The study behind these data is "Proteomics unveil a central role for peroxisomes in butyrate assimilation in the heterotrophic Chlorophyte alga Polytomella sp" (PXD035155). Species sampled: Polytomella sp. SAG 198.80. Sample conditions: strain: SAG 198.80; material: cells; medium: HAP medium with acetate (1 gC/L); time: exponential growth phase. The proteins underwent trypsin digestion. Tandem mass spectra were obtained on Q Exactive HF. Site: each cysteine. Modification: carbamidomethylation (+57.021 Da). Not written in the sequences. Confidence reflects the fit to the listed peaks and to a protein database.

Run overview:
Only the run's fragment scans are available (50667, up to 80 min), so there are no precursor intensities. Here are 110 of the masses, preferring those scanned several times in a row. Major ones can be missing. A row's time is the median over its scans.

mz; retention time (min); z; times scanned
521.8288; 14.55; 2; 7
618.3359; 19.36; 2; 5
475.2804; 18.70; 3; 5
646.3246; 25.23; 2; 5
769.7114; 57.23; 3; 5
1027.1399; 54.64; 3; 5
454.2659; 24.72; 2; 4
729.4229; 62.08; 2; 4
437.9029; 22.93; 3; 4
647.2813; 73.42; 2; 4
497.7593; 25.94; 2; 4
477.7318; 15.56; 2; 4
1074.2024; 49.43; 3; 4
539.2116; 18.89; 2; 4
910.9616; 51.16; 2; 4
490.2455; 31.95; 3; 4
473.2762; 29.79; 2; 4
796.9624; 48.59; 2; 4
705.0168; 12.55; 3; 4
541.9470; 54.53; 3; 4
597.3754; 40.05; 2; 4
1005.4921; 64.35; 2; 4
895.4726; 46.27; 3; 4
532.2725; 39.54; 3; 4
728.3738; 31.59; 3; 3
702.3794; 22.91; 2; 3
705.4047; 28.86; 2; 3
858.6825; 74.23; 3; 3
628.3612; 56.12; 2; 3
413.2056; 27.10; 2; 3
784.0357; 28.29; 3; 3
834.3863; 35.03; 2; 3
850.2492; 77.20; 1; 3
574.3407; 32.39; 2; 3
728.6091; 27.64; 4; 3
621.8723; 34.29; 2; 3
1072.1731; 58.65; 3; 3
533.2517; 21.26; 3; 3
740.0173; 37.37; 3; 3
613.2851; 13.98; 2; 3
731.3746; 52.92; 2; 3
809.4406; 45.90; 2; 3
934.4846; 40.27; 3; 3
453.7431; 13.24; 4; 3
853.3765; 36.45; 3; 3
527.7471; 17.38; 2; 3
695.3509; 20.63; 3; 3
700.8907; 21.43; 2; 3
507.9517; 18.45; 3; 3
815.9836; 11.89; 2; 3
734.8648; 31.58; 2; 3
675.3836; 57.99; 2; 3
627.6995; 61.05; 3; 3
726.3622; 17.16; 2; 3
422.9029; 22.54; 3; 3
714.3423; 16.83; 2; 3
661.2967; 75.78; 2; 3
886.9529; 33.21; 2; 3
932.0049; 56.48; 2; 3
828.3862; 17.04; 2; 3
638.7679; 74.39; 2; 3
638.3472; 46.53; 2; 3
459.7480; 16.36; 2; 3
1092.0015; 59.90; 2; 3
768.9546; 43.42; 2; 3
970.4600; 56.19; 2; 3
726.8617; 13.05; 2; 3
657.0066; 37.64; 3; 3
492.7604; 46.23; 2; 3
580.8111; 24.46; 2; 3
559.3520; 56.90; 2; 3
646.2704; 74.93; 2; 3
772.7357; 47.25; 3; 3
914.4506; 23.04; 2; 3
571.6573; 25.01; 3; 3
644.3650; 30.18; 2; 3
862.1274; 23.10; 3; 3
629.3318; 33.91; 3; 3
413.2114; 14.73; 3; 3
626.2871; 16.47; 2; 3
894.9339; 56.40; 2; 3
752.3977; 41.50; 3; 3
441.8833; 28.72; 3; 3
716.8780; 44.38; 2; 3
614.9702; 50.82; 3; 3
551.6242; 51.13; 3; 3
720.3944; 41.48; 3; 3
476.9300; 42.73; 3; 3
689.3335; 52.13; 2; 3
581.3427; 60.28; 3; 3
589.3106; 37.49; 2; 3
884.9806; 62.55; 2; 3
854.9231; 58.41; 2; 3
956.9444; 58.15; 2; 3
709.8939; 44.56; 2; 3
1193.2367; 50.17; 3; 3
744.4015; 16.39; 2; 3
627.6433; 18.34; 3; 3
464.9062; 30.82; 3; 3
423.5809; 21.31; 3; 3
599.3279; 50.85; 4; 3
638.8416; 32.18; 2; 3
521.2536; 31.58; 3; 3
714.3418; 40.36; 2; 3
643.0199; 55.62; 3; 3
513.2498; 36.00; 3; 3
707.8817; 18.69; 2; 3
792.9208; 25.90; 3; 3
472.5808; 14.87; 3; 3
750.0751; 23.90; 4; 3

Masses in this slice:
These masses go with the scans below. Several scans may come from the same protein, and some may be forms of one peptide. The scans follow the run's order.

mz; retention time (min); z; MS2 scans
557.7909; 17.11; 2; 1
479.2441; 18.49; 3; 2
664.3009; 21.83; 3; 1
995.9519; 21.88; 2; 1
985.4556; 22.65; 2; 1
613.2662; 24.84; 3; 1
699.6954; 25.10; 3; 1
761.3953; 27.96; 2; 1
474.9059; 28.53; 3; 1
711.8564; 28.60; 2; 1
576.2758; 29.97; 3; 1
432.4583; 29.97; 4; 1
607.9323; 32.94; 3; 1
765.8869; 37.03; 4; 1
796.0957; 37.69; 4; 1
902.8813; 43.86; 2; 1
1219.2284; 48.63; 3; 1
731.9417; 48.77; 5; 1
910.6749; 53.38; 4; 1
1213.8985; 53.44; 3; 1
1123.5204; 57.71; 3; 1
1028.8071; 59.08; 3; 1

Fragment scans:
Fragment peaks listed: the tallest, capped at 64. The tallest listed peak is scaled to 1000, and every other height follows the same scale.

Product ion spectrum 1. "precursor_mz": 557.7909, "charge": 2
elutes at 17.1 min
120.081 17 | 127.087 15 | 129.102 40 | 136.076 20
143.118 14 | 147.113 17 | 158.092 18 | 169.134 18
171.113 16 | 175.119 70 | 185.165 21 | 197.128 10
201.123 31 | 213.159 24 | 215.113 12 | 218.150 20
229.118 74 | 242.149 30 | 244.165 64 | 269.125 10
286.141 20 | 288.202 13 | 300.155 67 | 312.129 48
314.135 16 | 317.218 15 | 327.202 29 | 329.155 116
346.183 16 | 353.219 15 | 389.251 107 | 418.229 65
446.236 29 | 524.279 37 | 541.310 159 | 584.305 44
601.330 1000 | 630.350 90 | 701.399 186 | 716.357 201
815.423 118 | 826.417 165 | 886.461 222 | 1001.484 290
Fragment matches: 175.119 -> y1 +R; 288.202 -> y2 +I; 389.251 -> y3 +T; 601.330 -> y5 +PD; 716.357 -> y6 +D; 815.423 -> y7 +V; 886.461 -> y8 +A; 1001.484 -> y9 +D; 229.118 -> b2 +ID; 300.155 -> b3 +A; 158.092 -> y1-NH3; 584.305 -> y5-NH3; 201.123 -> a2; 143.118 -> internal-AV-CO; 171.113 -> internal-AV; 286.141 -> internal-DAV; 314.135 -> internal-PDT
Peptide call: IDAVDPDTIR
Estimated confidence: near certain
From: mitochondrial processing peptidase (PPAR00522_LOCUS13793, A0A7S0V6E6, Polytomella parva)

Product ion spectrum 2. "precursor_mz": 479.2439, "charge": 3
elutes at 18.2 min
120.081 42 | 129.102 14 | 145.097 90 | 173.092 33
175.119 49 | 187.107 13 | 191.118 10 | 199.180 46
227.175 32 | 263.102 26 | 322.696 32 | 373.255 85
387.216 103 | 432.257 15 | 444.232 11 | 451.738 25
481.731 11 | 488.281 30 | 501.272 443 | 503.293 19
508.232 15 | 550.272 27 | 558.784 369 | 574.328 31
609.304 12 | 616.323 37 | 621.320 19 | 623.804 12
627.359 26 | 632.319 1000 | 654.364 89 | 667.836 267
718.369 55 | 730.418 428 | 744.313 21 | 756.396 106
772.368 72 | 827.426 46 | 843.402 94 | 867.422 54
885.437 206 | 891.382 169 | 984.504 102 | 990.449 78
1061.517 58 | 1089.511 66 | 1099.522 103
Fragment matches: 175.119 -> y1 +R; 373.255 -> y3 +VV; 488.281 -> y4 +D; 322.696 -> y5++ +R; 387.216 -> y6++ +E; 451.738 -> y7++ +E; 501.272 -> y8++ +V; 558.784 -> y9++ +D; 632.319 -> y10++ +F; 667.836 -> y11++ +A; 173.092 -> b2 +TA; 627.359 -> y5-NH3; 756.396 -> y6-NH3; 885.437 -> y7-NH3; 984.504 -> y8-NH3; 550.272 -> y9-NH3++; 623.804 -> y10-NH3++; 145.097 -> a2; 263.102 -> internal-FD; 120.081 -> imm. F
Peptide call: TAFDVEERDVVR
Estimated confidence: near certain
From: mitochondrial processing peptidase (PPAR00522_LOCUS13793, A0A7S0V6E6, Polytomella parva)
Apparently also in the isolation window: LLVGAAVGTR, 2+, precursor 478.80. Ions: 227.175 -> b2; 432.257 -> y4; 503.293 -> y5; 574.328 -> y6; 730.418 -> y8

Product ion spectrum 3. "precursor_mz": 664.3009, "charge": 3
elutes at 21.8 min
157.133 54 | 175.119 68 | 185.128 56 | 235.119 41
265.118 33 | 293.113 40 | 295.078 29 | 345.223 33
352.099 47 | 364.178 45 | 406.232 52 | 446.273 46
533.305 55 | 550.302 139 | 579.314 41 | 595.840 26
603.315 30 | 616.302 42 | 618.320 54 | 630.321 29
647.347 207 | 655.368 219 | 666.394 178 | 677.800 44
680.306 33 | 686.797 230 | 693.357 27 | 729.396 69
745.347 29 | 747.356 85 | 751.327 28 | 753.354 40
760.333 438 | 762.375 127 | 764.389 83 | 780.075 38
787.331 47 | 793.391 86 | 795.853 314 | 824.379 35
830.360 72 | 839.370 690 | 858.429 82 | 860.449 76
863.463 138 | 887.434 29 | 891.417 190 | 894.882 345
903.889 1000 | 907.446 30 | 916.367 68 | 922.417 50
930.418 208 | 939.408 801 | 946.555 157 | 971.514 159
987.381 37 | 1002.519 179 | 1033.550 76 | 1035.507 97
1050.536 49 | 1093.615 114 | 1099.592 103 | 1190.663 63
Fragment matches: 175.119 -> y1 +R; 345.223 -> y3 +AV; 446.273 -> y4 +T; 533.305 -> y5 +S; 647.347 -> y6 +N; 762.375 -> y7 +D; 891.417 -> y8 +E; 686.797 -> y13++; 760.333 -> y14++ +F; 795.853 -> y15++ +A; 839.370 -> y16++ +S; 903.889 -> y17++ +E; 939.408 -> y18++ +A; 185.128 -> b2 +LA; 630.321 -> y6-NH3; 745.347 -> y7-NH3; 677.800 -> y13-H2O++; 751.327 -> y14-H2O++; 787.331 -> y15-NH3++; 830.360 -> y16-H2O++; 894.882 -> y17-H2O++; 858.429 -> b9-H2O; 157.133 -> a2
Peptide call: LAESAFGTVSDEDNSTAVR with a sodium ion in place of a proton (+21.982 Da); the site is not settled
Estimated confidence: very likely
From: mitochondrial processing peptidase (PPAR00522_LOCUS13793, A0A7S0V6E6, Polytomella parva)

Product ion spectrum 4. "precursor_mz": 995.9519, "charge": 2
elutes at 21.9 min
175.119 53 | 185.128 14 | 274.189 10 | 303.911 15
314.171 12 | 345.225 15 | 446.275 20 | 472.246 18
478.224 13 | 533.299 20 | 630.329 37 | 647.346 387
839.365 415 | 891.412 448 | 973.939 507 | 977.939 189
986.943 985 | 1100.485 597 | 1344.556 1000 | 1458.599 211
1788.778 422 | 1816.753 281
The same neutral mass as scan 3, in a different charge state and at about the same time. Recurring here: that scan's b2, y1, y3, y4, y5, y6, y8 and y16++.
Fragment matches: 175.119 -> y1 +R; 274.189 -> y2 +V; 345.225 -> y3 +A; 446.275 -> y4 +T; 533.299 -> y5 +S; 647.346 -> y6 +N; 891.412 -> y8 +ED; 839.365 -> y16++; 185.128 -> b2 +LA; 314.171 -> b3 +E; 472.246 -> b5 +SA; 1100.485 -> b11; 1344.556 -> b13 +ED; 1458.599 -> b14 +N; 1816.753 -> b18; 630.329 -> y6-NH3; 1788.778 -> y17-H2O; 986.943 -> precursor-H2O++
Peptide call: LAESAFGTVSDEDNSTAVR with a sodium ion in place of a proton (+21.982 Da); the site is not settled
Estimated confidence: very likely
From: mitochondrial processing peptidase (PPAR00522_LOCUS13793, A0A7S0V6E6, Polytomella parva)

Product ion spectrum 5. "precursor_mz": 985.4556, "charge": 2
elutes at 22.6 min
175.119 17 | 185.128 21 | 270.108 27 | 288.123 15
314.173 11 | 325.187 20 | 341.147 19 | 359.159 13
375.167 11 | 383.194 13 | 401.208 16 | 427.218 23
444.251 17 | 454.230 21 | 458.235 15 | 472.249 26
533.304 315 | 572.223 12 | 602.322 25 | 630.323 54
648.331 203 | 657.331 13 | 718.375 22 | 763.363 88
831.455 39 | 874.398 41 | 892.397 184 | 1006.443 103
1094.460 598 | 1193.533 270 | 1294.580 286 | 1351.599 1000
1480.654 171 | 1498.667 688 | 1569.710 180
Relative to scan 3, this peptide measures about 20.98 Da lighter. The peaks in common include scan 3's b2, y1 and y5.
Fragment matches: 175.119 -> y1 +R; 533.304 -> y5; 648.331 -> y6 +N(+0.98); 763.363 -> y7 +D; 892.397 -> y8 +E; 1094.460 -> y10 +SD; 1193.533 -> y11 +V; 1294.580 -> y12 +T; 1351.599 -> y13 +G; 1498.667 -> y14 +F; 1569.710 -> y15 +A; 185.128 -> b2 +LA; 314.173 -> b3 +E; 401.208 -> b4 +S; 472.249 -> b5 +A; 630.323 -> y6-H2O; 874.398 -> y8-H2O; 1480.654 -> y14-H2O; 383.194 -> b4-H2O; 454.230 -> b5-H2O; 359.159 -> internal-AESA
Peptide call: LAESAFGTVSDEDN(+0.98)STAVR
Estimated confidence: near certain
From: mitochondrial processing peptidase (PPAR00522_LOCUS13793, A0A7S0V6E6, Polytomella parva)

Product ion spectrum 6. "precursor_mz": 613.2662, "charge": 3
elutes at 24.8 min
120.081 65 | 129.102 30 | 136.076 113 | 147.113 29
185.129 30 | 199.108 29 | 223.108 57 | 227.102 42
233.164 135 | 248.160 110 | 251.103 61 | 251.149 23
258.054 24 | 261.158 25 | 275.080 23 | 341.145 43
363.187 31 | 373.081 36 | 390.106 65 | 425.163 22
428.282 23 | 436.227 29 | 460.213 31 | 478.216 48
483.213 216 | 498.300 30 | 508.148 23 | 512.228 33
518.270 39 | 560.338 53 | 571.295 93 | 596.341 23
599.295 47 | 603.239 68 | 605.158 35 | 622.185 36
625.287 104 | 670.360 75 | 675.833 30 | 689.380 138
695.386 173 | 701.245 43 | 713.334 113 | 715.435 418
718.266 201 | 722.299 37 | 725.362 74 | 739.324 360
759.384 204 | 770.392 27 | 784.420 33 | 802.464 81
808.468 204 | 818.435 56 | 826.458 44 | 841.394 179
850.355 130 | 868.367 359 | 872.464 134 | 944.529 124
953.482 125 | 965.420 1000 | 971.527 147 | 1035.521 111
Fragment matches: 147.113 -> y1 +K; 248.160 -> y2 +T; 498.300 -> y4 +HL; 759.384 -> y6 +M(+15.99)N; 872.464 -> y7 +I; 1035.521 -> y8 +Y; 518.270 -> y8++; 275.080 -> b2 +CN; 390.106 -> b3 +D; 129.102 -> y1-H2O; 695.386 -> y6-CH4SO; 808.468 -> y7-CH4SO; 971.527 -> y8-CH4SO; 258.054 -> b2-NH3; 373.081 -> b3-NH3; 622.185 -> b5-H2O; 136.076 -> imm. Y
Peptide call: CNDYSYYIM(+15.99)NHLTK
Estimated confidence: very likely
From: mitochondrial processing peptidase (PPAR00522_LOCUS13793, A0A7S0V6E6, Polytomella parva)

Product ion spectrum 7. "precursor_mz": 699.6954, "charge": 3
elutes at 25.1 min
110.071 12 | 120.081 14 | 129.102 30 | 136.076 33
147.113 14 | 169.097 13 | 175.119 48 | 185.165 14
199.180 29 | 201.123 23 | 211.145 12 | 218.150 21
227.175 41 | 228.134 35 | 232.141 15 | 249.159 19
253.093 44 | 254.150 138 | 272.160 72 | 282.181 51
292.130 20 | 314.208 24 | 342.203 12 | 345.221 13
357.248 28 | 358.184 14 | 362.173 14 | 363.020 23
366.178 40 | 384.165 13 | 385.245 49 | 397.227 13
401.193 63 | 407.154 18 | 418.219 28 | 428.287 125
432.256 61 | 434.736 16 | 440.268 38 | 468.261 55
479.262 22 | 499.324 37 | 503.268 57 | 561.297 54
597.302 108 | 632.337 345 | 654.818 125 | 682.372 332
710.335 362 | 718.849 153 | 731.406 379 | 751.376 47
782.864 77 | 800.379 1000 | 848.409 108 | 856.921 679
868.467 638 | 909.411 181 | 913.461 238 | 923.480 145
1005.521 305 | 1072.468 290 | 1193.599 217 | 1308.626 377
Fragment matches: 175.119 -> y1 +R; 232.141 -> y2 +G; 345.221 -> y3 +I; 432.256 -> y4 +S; 561.297 -> y5 +E; 632.337 -> y6 +A; 731.406 -> y7 +V; 868.467 -> y8 +H; 434.736 -> y8++; 1005.521 -> y9 +H; 503.268 -> y9++; 1193.599 -> y11 +ST; 597.302 -> y11++; 1308.626 -> y12 +D; 654.818 -> y12++; 718.849 -> y13++ +Q; 800.379 -> y14++ +Y; 856.921 -> y15++ +L; 913.461 -> y16++ +L; 272.160 -> b3 +ASL; 385.245 -> b4 +L; 710.335 -> y13-NH3++; 848.409 -> y15-NH3++; 254.150 -> b3-H2O; 357.248 -> a4; 199.180 -> internal-LL-CO; 201.123 -> internal-SL; 227.175 -> internal-LL; 292.130 -> internal-YQ; 314.208 -> internal-SLL; 407.154 -> internal-YQD; 110.071 -> imm. H; 136.076 -> imm. Y
Peptide call: ASLLLYQDSTHHVAESIGR
Estimated confidence: near certain
From: mitochondrial processing peptidase (PPAR00522_LOCUS13793, A0A7S0V6E6, Polytomella parva)

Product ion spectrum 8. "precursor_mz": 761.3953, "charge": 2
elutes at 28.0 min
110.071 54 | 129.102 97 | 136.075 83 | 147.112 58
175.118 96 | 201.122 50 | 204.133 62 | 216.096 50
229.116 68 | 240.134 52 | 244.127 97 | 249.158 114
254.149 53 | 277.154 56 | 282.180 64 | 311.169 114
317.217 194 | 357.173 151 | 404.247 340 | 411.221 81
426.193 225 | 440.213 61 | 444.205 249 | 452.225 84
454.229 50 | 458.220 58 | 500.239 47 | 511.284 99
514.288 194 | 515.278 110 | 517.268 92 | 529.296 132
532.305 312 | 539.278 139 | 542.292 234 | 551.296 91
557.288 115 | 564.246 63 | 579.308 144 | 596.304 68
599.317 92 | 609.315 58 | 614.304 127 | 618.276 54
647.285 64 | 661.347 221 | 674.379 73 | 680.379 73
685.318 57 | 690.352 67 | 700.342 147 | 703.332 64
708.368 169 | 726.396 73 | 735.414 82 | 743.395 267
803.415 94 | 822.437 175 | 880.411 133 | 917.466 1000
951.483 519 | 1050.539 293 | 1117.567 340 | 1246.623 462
Fragment matches: 244.127 -> y2 +PQ; 452.225 -> y4 +AH; 551.296 -> y5 +V; 735.414 -> y7 +AL; 822.437 -> y8 +S; 951.483 -> y9 +E; 1050.539 -> y10 +V; 700.342 -> b7; 517.268 -> y10-NH3++; 254.149 -> b3-H2O; 454.229 -> b5-H2O; 110.071 -> imm. H
Peptide call: IGTAEVESALVAHPQ
Estimated confidence: near certain
From: acetate--CoA ligase (PPAR00522_LOCUS4459, A0A7S0UP38, Polytomella parva)

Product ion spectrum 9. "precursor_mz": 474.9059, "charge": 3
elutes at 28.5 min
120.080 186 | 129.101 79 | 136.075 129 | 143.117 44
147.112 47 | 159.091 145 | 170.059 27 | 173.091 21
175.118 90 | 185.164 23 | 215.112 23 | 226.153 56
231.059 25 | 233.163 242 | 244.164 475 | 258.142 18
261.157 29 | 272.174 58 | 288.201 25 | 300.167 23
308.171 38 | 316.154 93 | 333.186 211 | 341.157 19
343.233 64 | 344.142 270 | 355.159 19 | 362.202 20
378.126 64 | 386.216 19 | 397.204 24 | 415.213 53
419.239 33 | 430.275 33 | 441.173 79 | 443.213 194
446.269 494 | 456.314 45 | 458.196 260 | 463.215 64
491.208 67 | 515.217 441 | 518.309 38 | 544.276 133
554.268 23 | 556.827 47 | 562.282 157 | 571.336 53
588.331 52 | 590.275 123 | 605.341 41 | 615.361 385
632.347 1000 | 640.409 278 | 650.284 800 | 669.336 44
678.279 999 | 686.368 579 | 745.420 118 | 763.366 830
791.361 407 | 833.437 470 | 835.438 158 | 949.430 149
Fragment matches: 175.118 -> y1 +R; 333.186 -> y3 +TG; 446.269 -> y4 +I; 632.347 -> y5 +W; 458.196 -> b4; 515.217 -> b5 +G; 678.279 -> b6 +Y; 791.361 -> b7 +I; 215.112 -> y2-NH3; 441.173 -> b4-NH3; 650.284 -> a6; 763.366 -> a7; 136.075 -> imm. Y; 159.091 -> imm. W
Peptide call: RDADGYIWITGR
Estimated confidence: near certain
From: acetate--CoA ligase (PPAR00522_LOCUS4459, A0A7S0UP38, Polytomella parva)

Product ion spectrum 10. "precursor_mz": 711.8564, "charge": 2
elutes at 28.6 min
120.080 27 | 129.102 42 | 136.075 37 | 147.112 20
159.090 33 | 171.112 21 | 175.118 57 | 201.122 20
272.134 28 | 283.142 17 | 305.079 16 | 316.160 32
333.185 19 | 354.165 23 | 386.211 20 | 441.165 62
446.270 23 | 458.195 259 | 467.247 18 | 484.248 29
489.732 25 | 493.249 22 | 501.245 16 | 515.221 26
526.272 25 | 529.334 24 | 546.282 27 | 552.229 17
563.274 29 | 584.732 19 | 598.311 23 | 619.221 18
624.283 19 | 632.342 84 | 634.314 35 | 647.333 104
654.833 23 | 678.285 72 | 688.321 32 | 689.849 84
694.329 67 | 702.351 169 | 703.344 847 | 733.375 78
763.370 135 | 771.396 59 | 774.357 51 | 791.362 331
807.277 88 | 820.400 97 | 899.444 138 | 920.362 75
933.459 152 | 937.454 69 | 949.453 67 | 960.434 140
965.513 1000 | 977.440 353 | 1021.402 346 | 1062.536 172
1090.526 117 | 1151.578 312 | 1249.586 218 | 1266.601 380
The same neutral mass as scan 9, at another charge and at about the same time. Recurring here: scan 9's b4, b5, b6, b7, y1, y3, y4 and y5.
Fragment matches: 175.118 -> y1 +R; 333.185 -> y3 +TG; 446.270 -> y4 +I; 632.342 -> y5 +W; 965.513 -> y8 +GYI; 1151.578 -> y10 +AD; 1266.601 -> y11 +D; 272.134 -> b2 +RD; 458.195 -> b4 +AD; 515.221 -> b5 +G; 678.285 -> b6 +Y; 791.362 -> b7 +I; 977.440 -> b8 +W; 1090.526 -> b9 +I; 316.160 -> y3-NH3; 1062.536 -> y9-H2O; 1249.586 -> y11-NH3; 441.165 -> b4-NH3; 763.370 -> a7; 703.344 -> precursor-NH3++; 136.075 -> imm. Y; 159.090 -> imm. W
Peptide call: RDADGYIWITGR
Estimated confidence: near certain
From: acetate--CoA ligase (PPAR00522_LOCUS4459, A0A7S0UP38, Polytomella parva)

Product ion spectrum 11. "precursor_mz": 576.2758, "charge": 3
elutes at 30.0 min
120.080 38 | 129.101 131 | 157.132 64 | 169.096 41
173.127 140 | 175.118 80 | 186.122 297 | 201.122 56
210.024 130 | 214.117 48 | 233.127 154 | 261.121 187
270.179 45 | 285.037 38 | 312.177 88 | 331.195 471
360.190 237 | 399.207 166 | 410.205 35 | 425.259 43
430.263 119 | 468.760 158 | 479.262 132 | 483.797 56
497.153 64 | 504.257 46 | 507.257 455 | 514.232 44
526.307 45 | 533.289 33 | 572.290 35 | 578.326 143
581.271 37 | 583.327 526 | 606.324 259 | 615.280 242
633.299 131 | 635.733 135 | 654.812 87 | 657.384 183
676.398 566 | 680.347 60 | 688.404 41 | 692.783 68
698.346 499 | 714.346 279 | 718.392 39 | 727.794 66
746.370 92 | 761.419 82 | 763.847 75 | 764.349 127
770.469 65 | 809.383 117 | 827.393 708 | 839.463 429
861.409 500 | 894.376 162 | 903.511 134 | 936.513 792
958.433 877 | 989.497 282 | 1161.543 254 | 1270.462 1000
Fragment matches: 175.118 -> y1 +R; 399.207 -> y3 +HS; 514.232 -> y4 +D; 615.280 -> y5 +T; 714.346 -> y6 +V; 861.409 -> y7 +F; 989.497 -> y8 +K; 1161.543 -> y10 +GD; 581.271 -> y10++; 654.812 -> y11++ +F; 763.847 -> y13++ +MS; 201.122 -> b2 +SL; 173.127 -> a2; 120.080 -> imm. F; 764.349 -> y13++ isotope
Peptide call: SLMSFGDKFVTDHSR
Estimated confidence: near certain
From: acetate--CoA ligase (PPAR00522_LOCUS4459, A0A7S0UP38, Polytomella parva)

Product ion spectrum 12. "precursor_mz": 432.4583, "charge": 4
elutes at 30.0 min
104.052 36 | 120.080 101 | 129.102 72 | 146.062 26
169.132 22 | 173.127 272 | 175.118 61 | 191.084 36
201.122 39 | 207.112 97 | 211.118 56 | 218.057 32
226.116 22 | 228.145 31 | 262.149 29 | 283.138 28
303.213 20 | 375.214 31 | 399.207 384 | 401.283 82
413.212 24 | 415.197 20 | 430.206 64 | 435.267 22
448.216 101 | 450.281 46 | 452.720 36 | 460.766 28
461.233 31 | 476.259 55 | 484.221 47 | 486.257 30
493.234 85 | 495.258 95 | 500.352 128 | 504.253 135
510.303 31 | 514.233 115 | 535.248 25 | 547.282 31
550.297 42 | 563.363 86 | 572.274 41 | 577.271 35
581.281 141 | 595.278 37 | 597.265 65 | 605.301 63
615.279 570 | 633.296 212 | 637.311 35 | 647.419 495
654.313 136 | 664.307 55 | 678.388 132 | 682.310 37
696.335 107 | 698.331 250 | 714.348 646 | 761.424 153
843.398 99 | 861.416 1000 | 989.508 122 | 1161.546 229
The same neutral mass as scan 11, in a different charge state and at about the same time. Shared peaks include scan 11's y3, y4, y5, y6, y7, y8, y10 and y10++.
Fragment matches: 175.118 -> y1 +R; 262.149 -> y2 +S; 399.207 -> y3 +H; 514.233 -> y4 +D; 615.279 -> y5 +T; 714.348 -> y6 +V; 861.416 -> y7 +F; 989.508 -> y8 +K; 495.258 -> y8++; 1161.546 -> y10 +GD; 581.281 -> y10++; 698.331 -> y12++ +SF; 201.122 -> b2 +SL; 597.265 -> y5-H2O; 696.335 -> y6-H2O; 843.398 -> y7-H2O; 486.257 -> y8-H2O++; 572.274 -> y10-H2O++; 173.127 -> a2; 448.216 -> internal-FGDK; 104.052 -> imm. M; 120.080 -> imm. F
Peptide call: SLMSFGDKFVTDHSR
Estimated confidence: near certain
From: acetate--CoA ligase (PPAR00522_LOCUS4459, A0A7S0UP38, Polytomella parva)

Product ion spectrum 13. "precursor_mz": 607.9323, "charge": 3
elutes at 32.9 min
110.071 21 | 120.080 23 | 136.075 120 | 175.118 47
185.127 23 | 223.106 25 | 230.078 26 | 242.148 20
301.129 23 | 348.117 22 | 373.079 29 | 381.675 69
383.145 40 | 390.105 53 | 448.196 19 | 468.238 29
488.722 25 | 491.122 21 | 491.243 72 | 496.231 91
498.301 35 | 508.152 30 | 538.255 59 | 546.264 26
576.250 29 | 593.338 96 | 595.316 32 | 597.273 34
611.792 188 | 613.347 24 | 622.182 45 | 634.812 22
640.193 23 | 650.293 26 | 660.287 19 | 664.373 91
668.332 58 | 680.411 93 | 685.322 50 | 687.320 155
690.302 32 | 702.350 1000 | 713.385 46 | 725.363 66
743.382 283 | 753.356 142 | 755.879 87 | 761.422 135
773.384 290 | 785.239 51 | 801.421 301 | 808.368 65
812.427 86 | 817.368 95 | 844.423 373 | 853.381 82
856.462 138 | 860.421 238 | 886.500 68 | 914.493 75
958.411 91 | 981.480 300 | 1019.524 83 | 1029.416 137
Relative to scan 6, this peptide measures about 16.00 Da lighter. Recurring here: that scan's b3 and y4. Shifted by that mass: that scan's y6 to 743.382, y7 to 856.462, y8 to 1019.524.
Fragment matches: 498.301 -> y4; 743.382 -> y6 +MN; 856.462 -> y7 +I; 1019.524 -> y8 +Y; 390.105 -> b3 +CND; 640.193 -> b5 +YS; 595.316 -> y5-NH3; 725.363 -> y6-H2O; 373.079 -> b3-NH3; 622.182 -> b5-H2O; 785.239 -> b6-H2O; 110.071 -> imm. H; 136.075 -> imm. Y
Peptide call: CNDYSYYIMNHLTK
Estimated confidence: very likely
From: mitochondrial processing peptidase (PPAR00522_LOCUS13793, A0A7S0V6E6, Polytomella parva)

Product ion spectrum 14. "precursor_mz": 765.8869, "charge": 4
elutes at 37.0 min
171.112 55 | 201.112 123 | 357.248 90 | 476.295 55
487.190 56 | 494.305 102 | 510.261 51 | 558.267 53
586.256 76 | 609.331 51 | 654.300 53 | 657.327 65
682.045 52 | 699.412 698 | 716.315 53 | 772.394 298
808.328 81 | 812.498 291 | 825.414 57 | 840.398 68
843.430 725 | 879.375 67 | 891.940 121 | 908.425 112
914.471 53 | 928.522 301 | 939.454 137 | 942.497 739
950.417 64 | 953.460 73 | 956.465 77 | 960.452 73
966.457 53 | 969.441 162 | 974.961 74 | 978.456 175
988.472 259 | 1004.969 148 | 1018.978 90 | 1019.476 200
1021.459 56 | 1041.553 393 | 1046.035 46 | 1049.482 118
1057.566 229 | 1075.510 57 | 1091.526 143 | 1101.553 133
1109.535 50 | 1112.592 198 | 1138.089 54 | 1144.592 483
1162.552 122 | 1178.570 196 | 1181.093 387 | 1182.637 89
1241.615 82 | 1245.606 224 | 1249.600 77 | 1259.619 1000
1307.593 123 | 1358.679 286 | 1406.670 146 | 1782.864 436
Fragment matches: 357.248 -> y3 +PIK; 494.305 -> y4 +H; 609.331 -> y5 +D; 772.394 -> y6 +Y; 843.430 -> y7 +A; 942.497 -> y8 +V; 1041.553 -> y9 +V; 1112.592 -> y10 +A; 1782.864 -> y16; 891.940 -> y16++; 1181.093 -> y22++; 1245.606 -> y23++ +E; 171.112 -> b2 +IG; 939.454 -> b18++; 974.961 -> b19++ +A; 476.295 -> y4-H2O; 825.414 -> y7-H2O; 840.398 -> b9-H2O; 966.457 -> b19-NH3++; 487.190 -> internal-AYDH
Peptide call: IGTAEVESALVAHPQCAE(+14.02)AAVVAYDHPIK
Estimated confidence: long shot
From: acetate--CoA ligase (PPAR00522_LOCUS4459, A0A7S0UP38, Polytomella parva), if the peptide is right

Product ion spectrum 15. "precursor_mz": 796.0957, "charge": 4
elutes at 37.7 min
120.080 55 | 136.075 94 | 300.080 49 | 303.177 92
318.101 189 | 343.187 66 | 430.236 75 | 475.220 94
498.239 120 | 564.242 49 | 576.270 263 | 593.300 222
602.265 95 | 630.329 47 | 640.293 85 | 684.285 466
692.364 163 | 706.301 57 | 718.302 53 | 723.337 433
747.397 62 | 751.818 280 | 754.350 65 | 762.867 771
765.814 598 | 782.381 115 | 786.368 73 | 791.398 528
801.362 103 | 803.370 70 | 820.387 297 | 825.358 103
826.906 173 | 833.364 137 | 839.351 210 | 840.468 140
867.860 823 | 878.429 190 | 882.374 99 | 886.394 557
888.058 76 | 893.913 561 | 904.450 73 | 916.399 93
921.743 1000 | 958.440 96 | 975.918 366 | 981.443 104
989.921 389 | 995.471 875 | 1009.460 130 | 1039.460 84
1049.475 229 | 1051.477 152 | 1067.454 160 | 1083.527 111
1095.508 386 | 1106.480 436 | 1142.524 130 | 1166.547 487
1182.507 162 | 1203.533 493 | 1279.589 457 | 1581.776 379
Fragment matches: 303.177 -> y3 +GAR; 475.220 -> y5 +GD; 576.270 -> y6 +T; 723.337 -> y7 +F; 886.394 -> y8 +Y; 1049.475 -> y9 +Y; 1106.480 -> y10 +G; 1203.533 -> y11 +P; 602.265 -> y11++; 684.285 -> b12++; 765.814 -> b13++ +Y; 839.351 -> b14++ +F; 867.860 -> b15++ +G; 916.399 -> b16++ +P; 989.921 -> b17++ +F; 706.301 -> y7-NH3; 120.080 -> imm. F; 136.075 -> imm. Y
Peptide call: GVHGDHDRYESNYFGPFPGYYFTGDGAR
Estimated confidence: near certain
From: acetate--CoA ligase (PPAR00522_LOCUS4459, A0A7S0UP38, Polytomella parva)

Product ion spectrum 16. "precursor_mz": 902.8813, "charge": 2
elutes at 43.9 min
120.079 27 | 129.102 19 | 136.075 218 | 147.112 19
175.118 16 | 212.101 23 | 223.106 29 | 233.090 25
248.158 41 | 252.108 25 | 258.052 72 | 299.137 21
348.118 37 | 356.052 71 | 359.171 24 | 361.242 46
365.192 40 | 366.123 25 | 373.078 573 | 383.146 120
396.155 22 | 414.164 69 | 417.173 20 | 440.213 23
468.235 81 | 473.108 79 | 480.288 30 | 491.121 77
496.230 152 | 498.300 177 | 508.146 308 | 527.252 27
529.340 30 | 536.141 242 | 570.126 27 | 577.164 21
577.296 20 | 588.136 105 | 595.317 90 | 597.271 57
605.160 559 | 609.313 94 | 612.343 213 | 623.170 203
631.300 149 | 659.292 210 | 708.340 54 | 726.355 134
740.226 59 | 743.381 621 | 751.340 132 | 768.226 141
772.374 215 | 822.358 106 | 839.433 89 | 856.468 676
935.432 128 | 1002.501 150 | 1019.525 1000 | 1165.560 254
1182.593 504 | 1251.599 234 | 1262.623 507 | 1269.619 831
Compared with scan 13, this peptide measures about 17.03 Da lighter. Shared peaks include that scan's y4, y6, y7 and y8. Moved by the same mass: scan 13's b3 to 373.078, b5 to 623.170.
Fragment matches: 147.112 -> y1 +K; 248.158 -> y2 +T; 361.242 -> y3 +L; 498.300 -> y4 +H; 612.343 -> y5 +N; 743.381 -> y6 +M; 856.468 -> y7 +I; 1019.525 -> y8 +Y; 1182.593 -> y9 +Y; 1269.619 -> y10 +S; 258.052 -> b2 +CN(-17.03); 373.078 -> b3 +D; 536.141 -> b4 +Y; 623.170 -> b5 +S; 129.102 -> y1-H2O; 480.288 -> y4-H2O; 595.317 -> y5-NH3; 726.355 -> y6-NH3; 839.433 -> y7-NH3; 1002.501 -> y8-NH3; 1165.560 -> y9-NH3; 1251.599 -> y10-H2O; 356.052 -> b3-NH3; 605.160 -> b5-H2O; 768.226 -> b6-H2O; 508.146 -> a4; 252.108 -> internal-NH; 359.171 -> internal-IMN; 365.192 -> internal-NHL; 383.146 -> internal-MNH; 396.155 -> internal-YSY-H2O; 414.164 -> internal-YSY; 440.213 -> internal-YYI; 496.230 -> internal-IMNH; 136.075 -> imm. Y
Peptide call: CN(-17.03)DYSYYIMNHLTK
Estimated confidence: likely
From: mitochondrial processing peptidase (PPAR00522_LOCUS13793, A0A7S0V6E6, Polytomella parva), if the peptide is right

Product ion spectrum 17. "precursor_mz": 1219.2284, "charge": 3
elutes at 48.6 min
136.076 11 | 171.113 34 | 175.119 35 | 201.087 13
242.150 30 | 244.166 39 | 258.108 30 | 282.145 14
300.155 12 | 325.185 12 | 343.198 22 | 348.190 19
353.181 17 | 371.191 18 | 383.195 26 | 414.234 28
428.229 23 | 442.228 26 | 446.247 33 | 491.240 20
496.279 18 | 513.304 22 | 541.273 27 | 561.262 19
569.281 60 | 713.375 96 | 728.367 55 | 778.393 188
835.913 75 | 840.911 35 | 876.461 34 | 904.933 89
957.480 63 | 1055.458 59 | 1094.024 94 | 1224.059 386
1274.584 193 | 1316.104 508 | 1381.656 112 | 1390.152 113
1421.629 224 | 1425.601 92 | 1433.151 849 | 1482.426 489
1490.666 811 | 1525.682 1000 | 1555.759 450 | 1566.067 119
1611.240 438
Fragment matches: 175.119 -> y1 +R; 446.247 -> y3 +RD; 491.240 -> y8++; 569.281 -> y10++ +GV; 1555.759 -> y14; 778.393 -> y14++; 835.913 -> y15++ +D; 1224.059 -> y21++; 1274.584 -> y22++ +T; 1421.629 -> y24++ +FM(+15.99); 171.113 -> b2 +VA; 242.150 -> b3 +A; 371.191 -> b4 +E; 428.229 -> y3-H2O; 353.181 -> b4-H2O; 343.198 -> a4; 258.108 -> internal-AEG; 282.145 -> internal-EGL-H2O; 300.155 -> internal-EGL; 136.076 -> imm. Y
Peptide call: VAAEGLADSFM(+15.99)TFNTNYHDTGLFGVYGVTDRDR
Estimated confidence: very likely
From: mitochondrial processing peptidase (PPAR00522_LOCUS13793, A0A7S0V6E6, Polytomella parva)

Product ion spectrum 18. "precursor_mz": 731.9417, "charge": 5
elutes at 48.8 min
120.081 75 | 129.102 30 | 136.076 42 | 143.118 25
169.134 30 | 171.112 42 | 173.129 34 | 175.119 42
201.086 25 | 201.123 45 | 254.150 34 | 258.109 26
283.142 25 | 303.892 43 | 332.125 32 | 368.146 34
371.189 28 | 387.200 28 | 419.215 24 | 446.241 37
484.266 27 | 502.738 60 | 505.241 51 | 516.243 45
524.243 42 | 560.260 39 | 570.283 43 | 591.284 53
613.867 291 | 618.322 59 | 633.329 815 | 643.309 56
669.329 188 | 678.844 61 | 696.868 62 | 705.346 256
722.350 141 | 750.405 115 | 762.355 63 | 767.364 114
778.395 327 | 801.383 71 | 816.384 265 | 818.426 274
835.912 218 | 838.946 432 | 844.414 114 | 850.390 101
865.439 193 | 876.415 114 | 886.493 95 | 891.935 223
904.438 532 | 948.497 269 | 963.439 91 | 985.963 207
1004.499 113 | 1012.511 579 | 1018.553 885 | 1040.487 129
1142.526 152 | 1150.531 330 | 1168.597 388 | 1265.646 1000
The same neutral mass as scan 17, in a different charge state and at about the same time. Shared peaks include that scan's b2, b4, y1, y3, y14++ and y15++.
Fragment matches: 175.119 -> y1 +R; 446.241 -> y3 +RD; 818.426 -> y7; 778.395 -> y14++; 835.912 -> y15++ +D; 904.438 -> y16++ +H; 985.963 -> y17++ +Y; 1150.531 -> y20++ +NTN; 767.364 -> y20+++; 816.384 -> y21+++ +F; 171.112 -> b2 +VA; 371.189 -> b4 +AE; 801.383 -> y7-NH3; 143.118 -> a2; 258.109 -> internal-AEG; 120.081 -> imm. F; 136.076 -> imm. Y
Peptide call: VAAEGLADSFM(+15.99)TFNTNYHDTGLFGVYGVTDRDR
Estimated confidence: very likely
From: mitochondrial processing peptidase (PPAR00522_LOCUS13793, A0A7S0V6E6, Polytomella parva)

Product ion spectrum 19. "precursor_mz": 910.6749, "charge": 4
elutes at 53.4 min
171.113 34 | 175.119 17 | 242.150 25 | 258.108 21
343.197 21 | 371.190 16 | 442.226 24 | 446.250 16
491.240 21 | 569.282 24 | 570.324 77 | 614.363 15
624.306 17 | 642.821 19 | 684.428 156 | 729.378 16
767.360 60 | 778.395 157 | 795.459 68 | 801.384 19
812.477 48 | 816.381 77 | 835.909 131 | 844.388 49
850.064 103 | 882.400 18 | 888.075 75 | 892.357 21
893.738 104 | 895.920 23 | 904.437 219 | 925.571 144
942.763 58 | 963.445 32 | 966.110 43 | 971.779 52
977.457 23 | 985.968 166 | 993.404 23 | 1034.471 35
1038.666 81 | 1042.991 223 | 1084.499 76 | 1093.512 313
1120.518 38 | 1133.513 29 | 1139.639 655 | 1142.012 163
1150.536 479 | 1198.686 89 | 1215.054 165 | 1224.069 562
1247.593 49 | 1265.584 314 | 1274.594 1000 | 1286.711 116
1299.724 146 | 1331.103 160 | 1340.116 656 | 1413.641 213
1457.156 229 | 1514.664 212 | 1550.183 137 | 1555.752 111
Compared with scan 17, this peptide measures about 15.99 Da lighter. Shared peaks include that scan's y1, y3, y8++, y10++, y14++, y15++, y21++ and y22++. Moved by the same mass, divided by the ion's charge: scan 17's y24++ to 1413.641.
Fragment matches: 175.119 -> y1 +R; 446.250 -> y3 +RD; 491.240 -> y8++; 569.282 -> y10++ +GV; 642.821 -> y11++ +F; 778.395 -> y14++ +TGL; 835.909 -> y15++ +D; 904.437 -> y16++ +H; 985.968 -> y17++ +Y; 1042.991 -> y18++ +N; 1093.512 -> y19++ +T; 1150.536 -> y20++ +N; 767.360 -> y20+++; 1224.069 -> y21++ +F; 816.381 -> y21+++; 1274.594 -> y22++ +T; 850.064 -> y22+++; 1340.116 -> y23++ +M; 893.738 -> y23+++; 1413.641 -> y24++ +F; 942.763 -> y24+++; 1457.156 -> y25++ +S; 971.779 -> y25+++; 1514.664 -> y26++ +D; 1550.183 -> y27++ +A; 1133.513 -> y30+++ +EGL; 171.113 -> b2 +VA; 242.150 -> b3 +A; 371.190 -> b4 +E; 801.384 -> y7-NH3; 895.920 -> y16-NH3++; 977.457 -> y17-NH3++; 1034.471 -> y18-NH3++; 1084.499 -> y19-H2O++; 1142.012 -> y20-NH3++; 1215.054 -> y21-H2O++; 1265.584 -> y22-H2O++; 1331.103 -> y23-H2O++; 343.197 -> a4; 258.108 -> internal-AEG
Peptide call: VAAEGLADSFMTFNTNYHDTGLFGVYGVTDRDR
Estimated confidence: near certain
From: mitochondrial processing peptidase (PPAR00522_LOCUS13793, A0A7S0V6E6, Polytomella parva)

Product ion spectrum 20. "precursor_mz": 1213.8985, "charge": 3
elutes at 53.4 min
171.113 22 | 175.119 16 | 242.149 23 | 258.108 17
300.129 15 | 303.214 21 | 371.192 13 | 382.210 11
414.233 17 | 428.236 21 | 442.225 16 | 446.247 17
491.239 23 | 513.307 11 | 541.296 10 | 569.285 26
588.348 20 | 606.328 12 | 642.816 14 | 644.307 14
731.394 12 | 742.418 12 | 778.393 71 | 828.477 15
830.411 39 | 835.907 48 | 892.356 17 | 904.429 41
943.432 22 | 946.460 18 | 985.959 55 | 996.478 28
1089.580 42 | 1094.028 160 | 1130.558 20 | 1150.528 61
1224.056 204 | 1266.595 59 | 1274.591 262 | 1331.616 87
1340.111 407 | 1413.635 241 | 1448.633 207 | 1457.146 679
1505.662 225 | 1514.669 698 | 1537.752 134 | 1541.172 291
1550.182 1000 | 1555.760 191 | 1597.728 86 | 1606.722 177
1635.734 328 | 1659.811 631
The same neutral mass as scan 19, at another charge and at about the same time. The peaks in common include that scan's y20++, y21++, y22++, y23++, y24++, y25++, y26++ and y27++.
Fragment matches: 175.119 -> y1 +R; 446.247 -> y3 +RD; 491.239 -> y8++; 569.285 -> y10++ +GV; 642.816 -> y11++ +F; 1555.760 -> y14 +TGL; 778.393 -> y14++; 835.907 -> y15++ +D; 904.429 -> y16++ +H; 985.959 -> y17++ +Y; 1150.528 -> y20++ +NTN; 1224.056 -> y21++ +F; 1274.591 -> y22++ +T; 1340.111 -> y23++ +M; 1413.635 -> y24++ +F; 1457.146 -> y25++ +S; 1514.669 -> y26++ +D; 1550.182 -> y27++ +A; 1606.722 -> y28++ +L; 171.113 -> b2 +VA; 242.149 -> b3 +A; 371.192 -> b4 +E; 541.296 -> b6 +GL; 1597.728 -> b30++; 428.236 -> y3-H2O; 644.307 -> y5-H2O; 1537.752 -> y14-H2O; 1331.616 -> y23-NH3++; 1448.633 -> y25-NH3++; 1505.662 -> y26-H2O++; 1541.172 -> y27-H2O++; 258.108 -> internal-AEG
Peptide call: VAAEGLADSFMTFNTNYHDTGLFGVYGVTDRDR
Estimated confidence: near certain
From: mitochondrial processing peptidase (PPAR00522_LOCUS13793, A0A7S0V6E6, Polytomella parva)

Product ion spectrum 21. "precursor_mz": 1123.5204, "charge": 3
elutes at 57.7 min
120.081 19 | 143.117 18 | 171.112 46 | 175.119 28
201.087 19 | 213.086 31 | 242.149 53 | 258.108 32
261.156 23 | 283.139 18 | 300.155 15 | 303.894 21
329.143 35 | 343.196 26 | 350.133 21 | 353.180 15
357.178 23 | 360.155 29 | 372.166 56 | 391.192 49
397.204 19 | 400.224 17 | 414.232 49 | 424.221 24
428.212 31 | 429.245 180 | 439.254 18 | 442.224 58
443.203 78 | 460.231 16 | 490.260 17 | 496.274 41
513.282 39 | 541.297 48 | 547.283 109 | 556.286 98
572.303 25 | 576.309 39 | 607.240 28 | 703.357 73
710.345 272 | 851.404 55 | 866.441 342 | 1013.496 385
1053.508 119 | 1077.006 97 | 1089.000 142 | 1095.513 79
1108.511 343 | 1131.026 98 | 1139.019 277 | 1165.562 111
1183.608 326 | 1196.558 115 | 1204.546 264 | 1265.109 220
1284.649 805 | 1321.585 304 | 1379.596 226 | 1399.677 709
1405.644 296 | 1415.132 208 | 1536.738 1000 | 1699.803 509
Relative to scan 19, the neutral mass is about 271.13 Da lighter. Recurring here: that scan's b2, b3 and y1. Shifted by that mass, divided by the ion's charge: scan 19's y22++ to 1139.019 (y20++ here), y23++ to 1204.546 (y21++ here).
Fragment matches: 175.119 -> y1 +R; 391.192 -> y3 +TD; 490.260 -> y4 +V; 547.283 -> y5 +G; 710.345 -> y6 +Y; 866.441 -> y8 +GV; 1013.496 -> y9 +F; 1183.608 -> y11 +GL; 1284.649 -> y12 +T; 1399.677 -> y13 +D; 1536.738 -> y14 +H; 1699.803 -> y15 +Y; 1139.019 -> y20++; 1204.546 -> y21++ +M; 171.112 -> b2 +VA; 242.149 -> b3 +A; 428.212 -> b5 +EG; 541.297 -> b6 +L; 353.180 -> b4-H2O; 143.117 -> a2; 201.087 -> internal-AE; 258.108 -> internal-AEG; 300.155 -> internal-EGL; 329.143 -> internal-AAEG; 350.133 -> internal-DSF; 357.178 -> internal-GLAD; 120.081 -> imm. F
Peptide call: VAAEGLADSFMTFNTNYHDTGLFGVYGVTDR
Estimated confidence: near certain
From: mitochondrial processing peptidase (PPAR00522_LOCUS13793, A0A7S0V6E6, Polytomella parva)

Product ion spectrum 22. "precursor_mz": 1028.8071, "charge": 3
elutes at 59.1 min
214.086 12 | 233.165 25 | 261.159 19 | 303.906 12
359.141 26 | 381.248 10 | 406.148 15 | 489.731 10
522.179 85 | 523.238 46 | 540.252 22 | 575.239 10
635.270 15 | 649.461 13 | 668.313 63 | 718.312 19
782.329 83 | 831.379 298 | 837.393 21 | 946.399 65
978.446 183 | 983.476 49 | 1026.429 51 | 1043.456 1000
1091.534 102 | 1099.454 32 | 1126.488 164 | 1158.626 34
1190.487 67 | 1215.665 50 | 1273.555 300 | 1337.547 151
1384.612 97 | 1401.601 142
Fragment matches: 540.252 -> y3 +W(+31.99)FR; 668.313 -> y4 +Q; 831.379 -> y5 +Y; 946.399 -> y6 +D; 1043.456 -> y7 +P; 1190.487 -> y8 +M(+15.99); 1337.547 -> y9 +F; 261.159 -> b2 +FI; 782.329 -> b6; 978.446 -> b8 +PV; 1091.534 -> b9 +I; 1026.429 -> y7-NH3; 1126.488 -> y8-CH4SO; 1273.555 -> y9-CH4SO; 233.165 -> a2; 381.248 -> internal-PVIA; 522.179 -> internal-YDQD
Peptide call: FIYDQDPVIASVGDVQFM(+15.99)PDYQW(+31.99)FR
Estimated confidence: toss-up
From: mitochondrial processing peptidase (PPAR00522_LOCUS13793, A0A7S0V6E6, Polytomella parva), if the peptide is right

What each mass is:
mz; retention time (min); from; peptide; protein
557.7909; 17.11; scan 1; IDAVDPDTIR; mitochondrial processing peptidase (A0A7S0V6E6)
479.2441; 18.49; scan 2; TAFDVEERDVVR; mitochondrial processing peptidase (A0A7S0V6E6)
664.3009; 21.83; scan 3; LAESAFGTVSDEDNSTAVR with a sodium ion in place of a proton (+21.982 Da) (unlocalised); mitochondrial processing peptidase (A0A7S0V6E6)
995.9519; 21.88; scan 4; LAESAFGTVSDEDNSTAVR + a sodium ion in place of a proton (+21.982 Da) (site open); mitochondrial processing peptidase (A0A7S0V6E6)
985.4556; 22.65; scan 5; LAESAFGTVSDEDN(+0.98)STAVR; mitochondrial processing peptidase (A0A7S0V6E6)
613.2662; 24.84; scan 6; CNDYSYYIM(+15.99)NHLTK; mitochondrial processing peptidase (A0A7S0V6E6)
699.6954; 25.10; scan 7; ASLLLYQDSTHHVAESIGR; mitochondrial processing peptidase (A0A7S0V6E6)
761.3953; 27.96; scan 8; IGTAEVESALVAHPQ; acetate--CoA ligase (A0A7S0UP38)
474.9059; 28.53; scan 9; RDADGYIWITGR; acetate--CoA ligase (A0A7S0UP38)
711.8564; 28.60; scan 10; RDADGYIWITGR; acetate--CoA ligase (A0A7S0UP38)
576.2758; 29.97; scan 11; SLMSFGDKFVTDHSR; acetate--CoA ligase (A0A7S0UP38)
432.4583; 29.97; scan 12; SLMSFGDKFVTDHSR; acetate--CoA ligase (A0A7S0UP38)
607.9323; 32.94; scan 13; CNDYSYYIMNHLTK; mitochondrial processing peptidase (A0A7S0V6E6)
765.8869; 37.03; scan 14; IGTAEVESALVAHPQCAE(+14.02)AAVVAYDHPIK (only a guess); acetate--CoA ligase (A0A7S0UP38), if the peptide is right
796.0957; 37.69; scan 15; GVHGDHDRYESNYFGPFPGYYFTGDGAR; acetate--CoA ligase (A0A7S0UP38)
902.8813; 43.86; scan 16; CN(-17.03)DYSYYIMNHLTK (uncertain); mitochondrial processing peptidase (A0A7S0V6E6), if the peptide is right
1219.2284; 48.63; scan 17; VAAEGLADSFM(+15.99)TFNTNYHDTGLFGVYGVTDRDR; mitochondrial processing peptidase (A0A7S0V6E6)
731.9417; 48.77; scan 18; VAAEGLADSFM(+15.99)TFNTNYHDTGLFGVYGVTDRDR; mitochondrial processing peptidase (A0A7S0V6E6)
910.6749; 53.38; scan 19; VAAEGLADSFMTFNTNYHDTGLFGVYGVTDRDR; mitochondrial processing peptidase (A0A7S0V6E6)
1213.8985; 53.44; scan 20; VAAEGLADSFMTFNTNYHDTGLFGVYGVTDRDR; mitochondrial processing peptidase (A0A7S0V6E6)
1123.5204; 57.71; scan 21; VAAEGLADSFMTFNTNYHDTGLFGVYGVTDR; mitochondrial processing peptidase (A0A7S0V6E6)
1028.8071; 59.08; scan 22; FIYDQDPVIASVGDVQFM(+15.99)PDYQW(+31.99)FR (only a guess); mitochondrial processing peptidase (A0A7S0V6E6), if the peptide is right

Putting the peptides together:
- Scans 1, 2, 3, 4, 5, 6, 7, 13, 17, 18, 19, 20 and 21: 7 peptides of mitochondrial processing peptidase (PPAR00522_LOCUS13793, A0A7S0V6E6, Polytomella parva). These scans cover residues 256-274, 346-404, 411-429 and 447-456 of its 494 residues. Scans 16 and 22 may belong here too.
- Scans 8, 9, 10, 11, 12 and 15: 4 peptides of acetate--CoA ligase (PPAR00522_LOCUS4459, A0A7S0UP38, Polytomella parva). These scans cover residues 9-23, 123-162 and 174-188 of its 294 residues. Scan 14 may belong here too.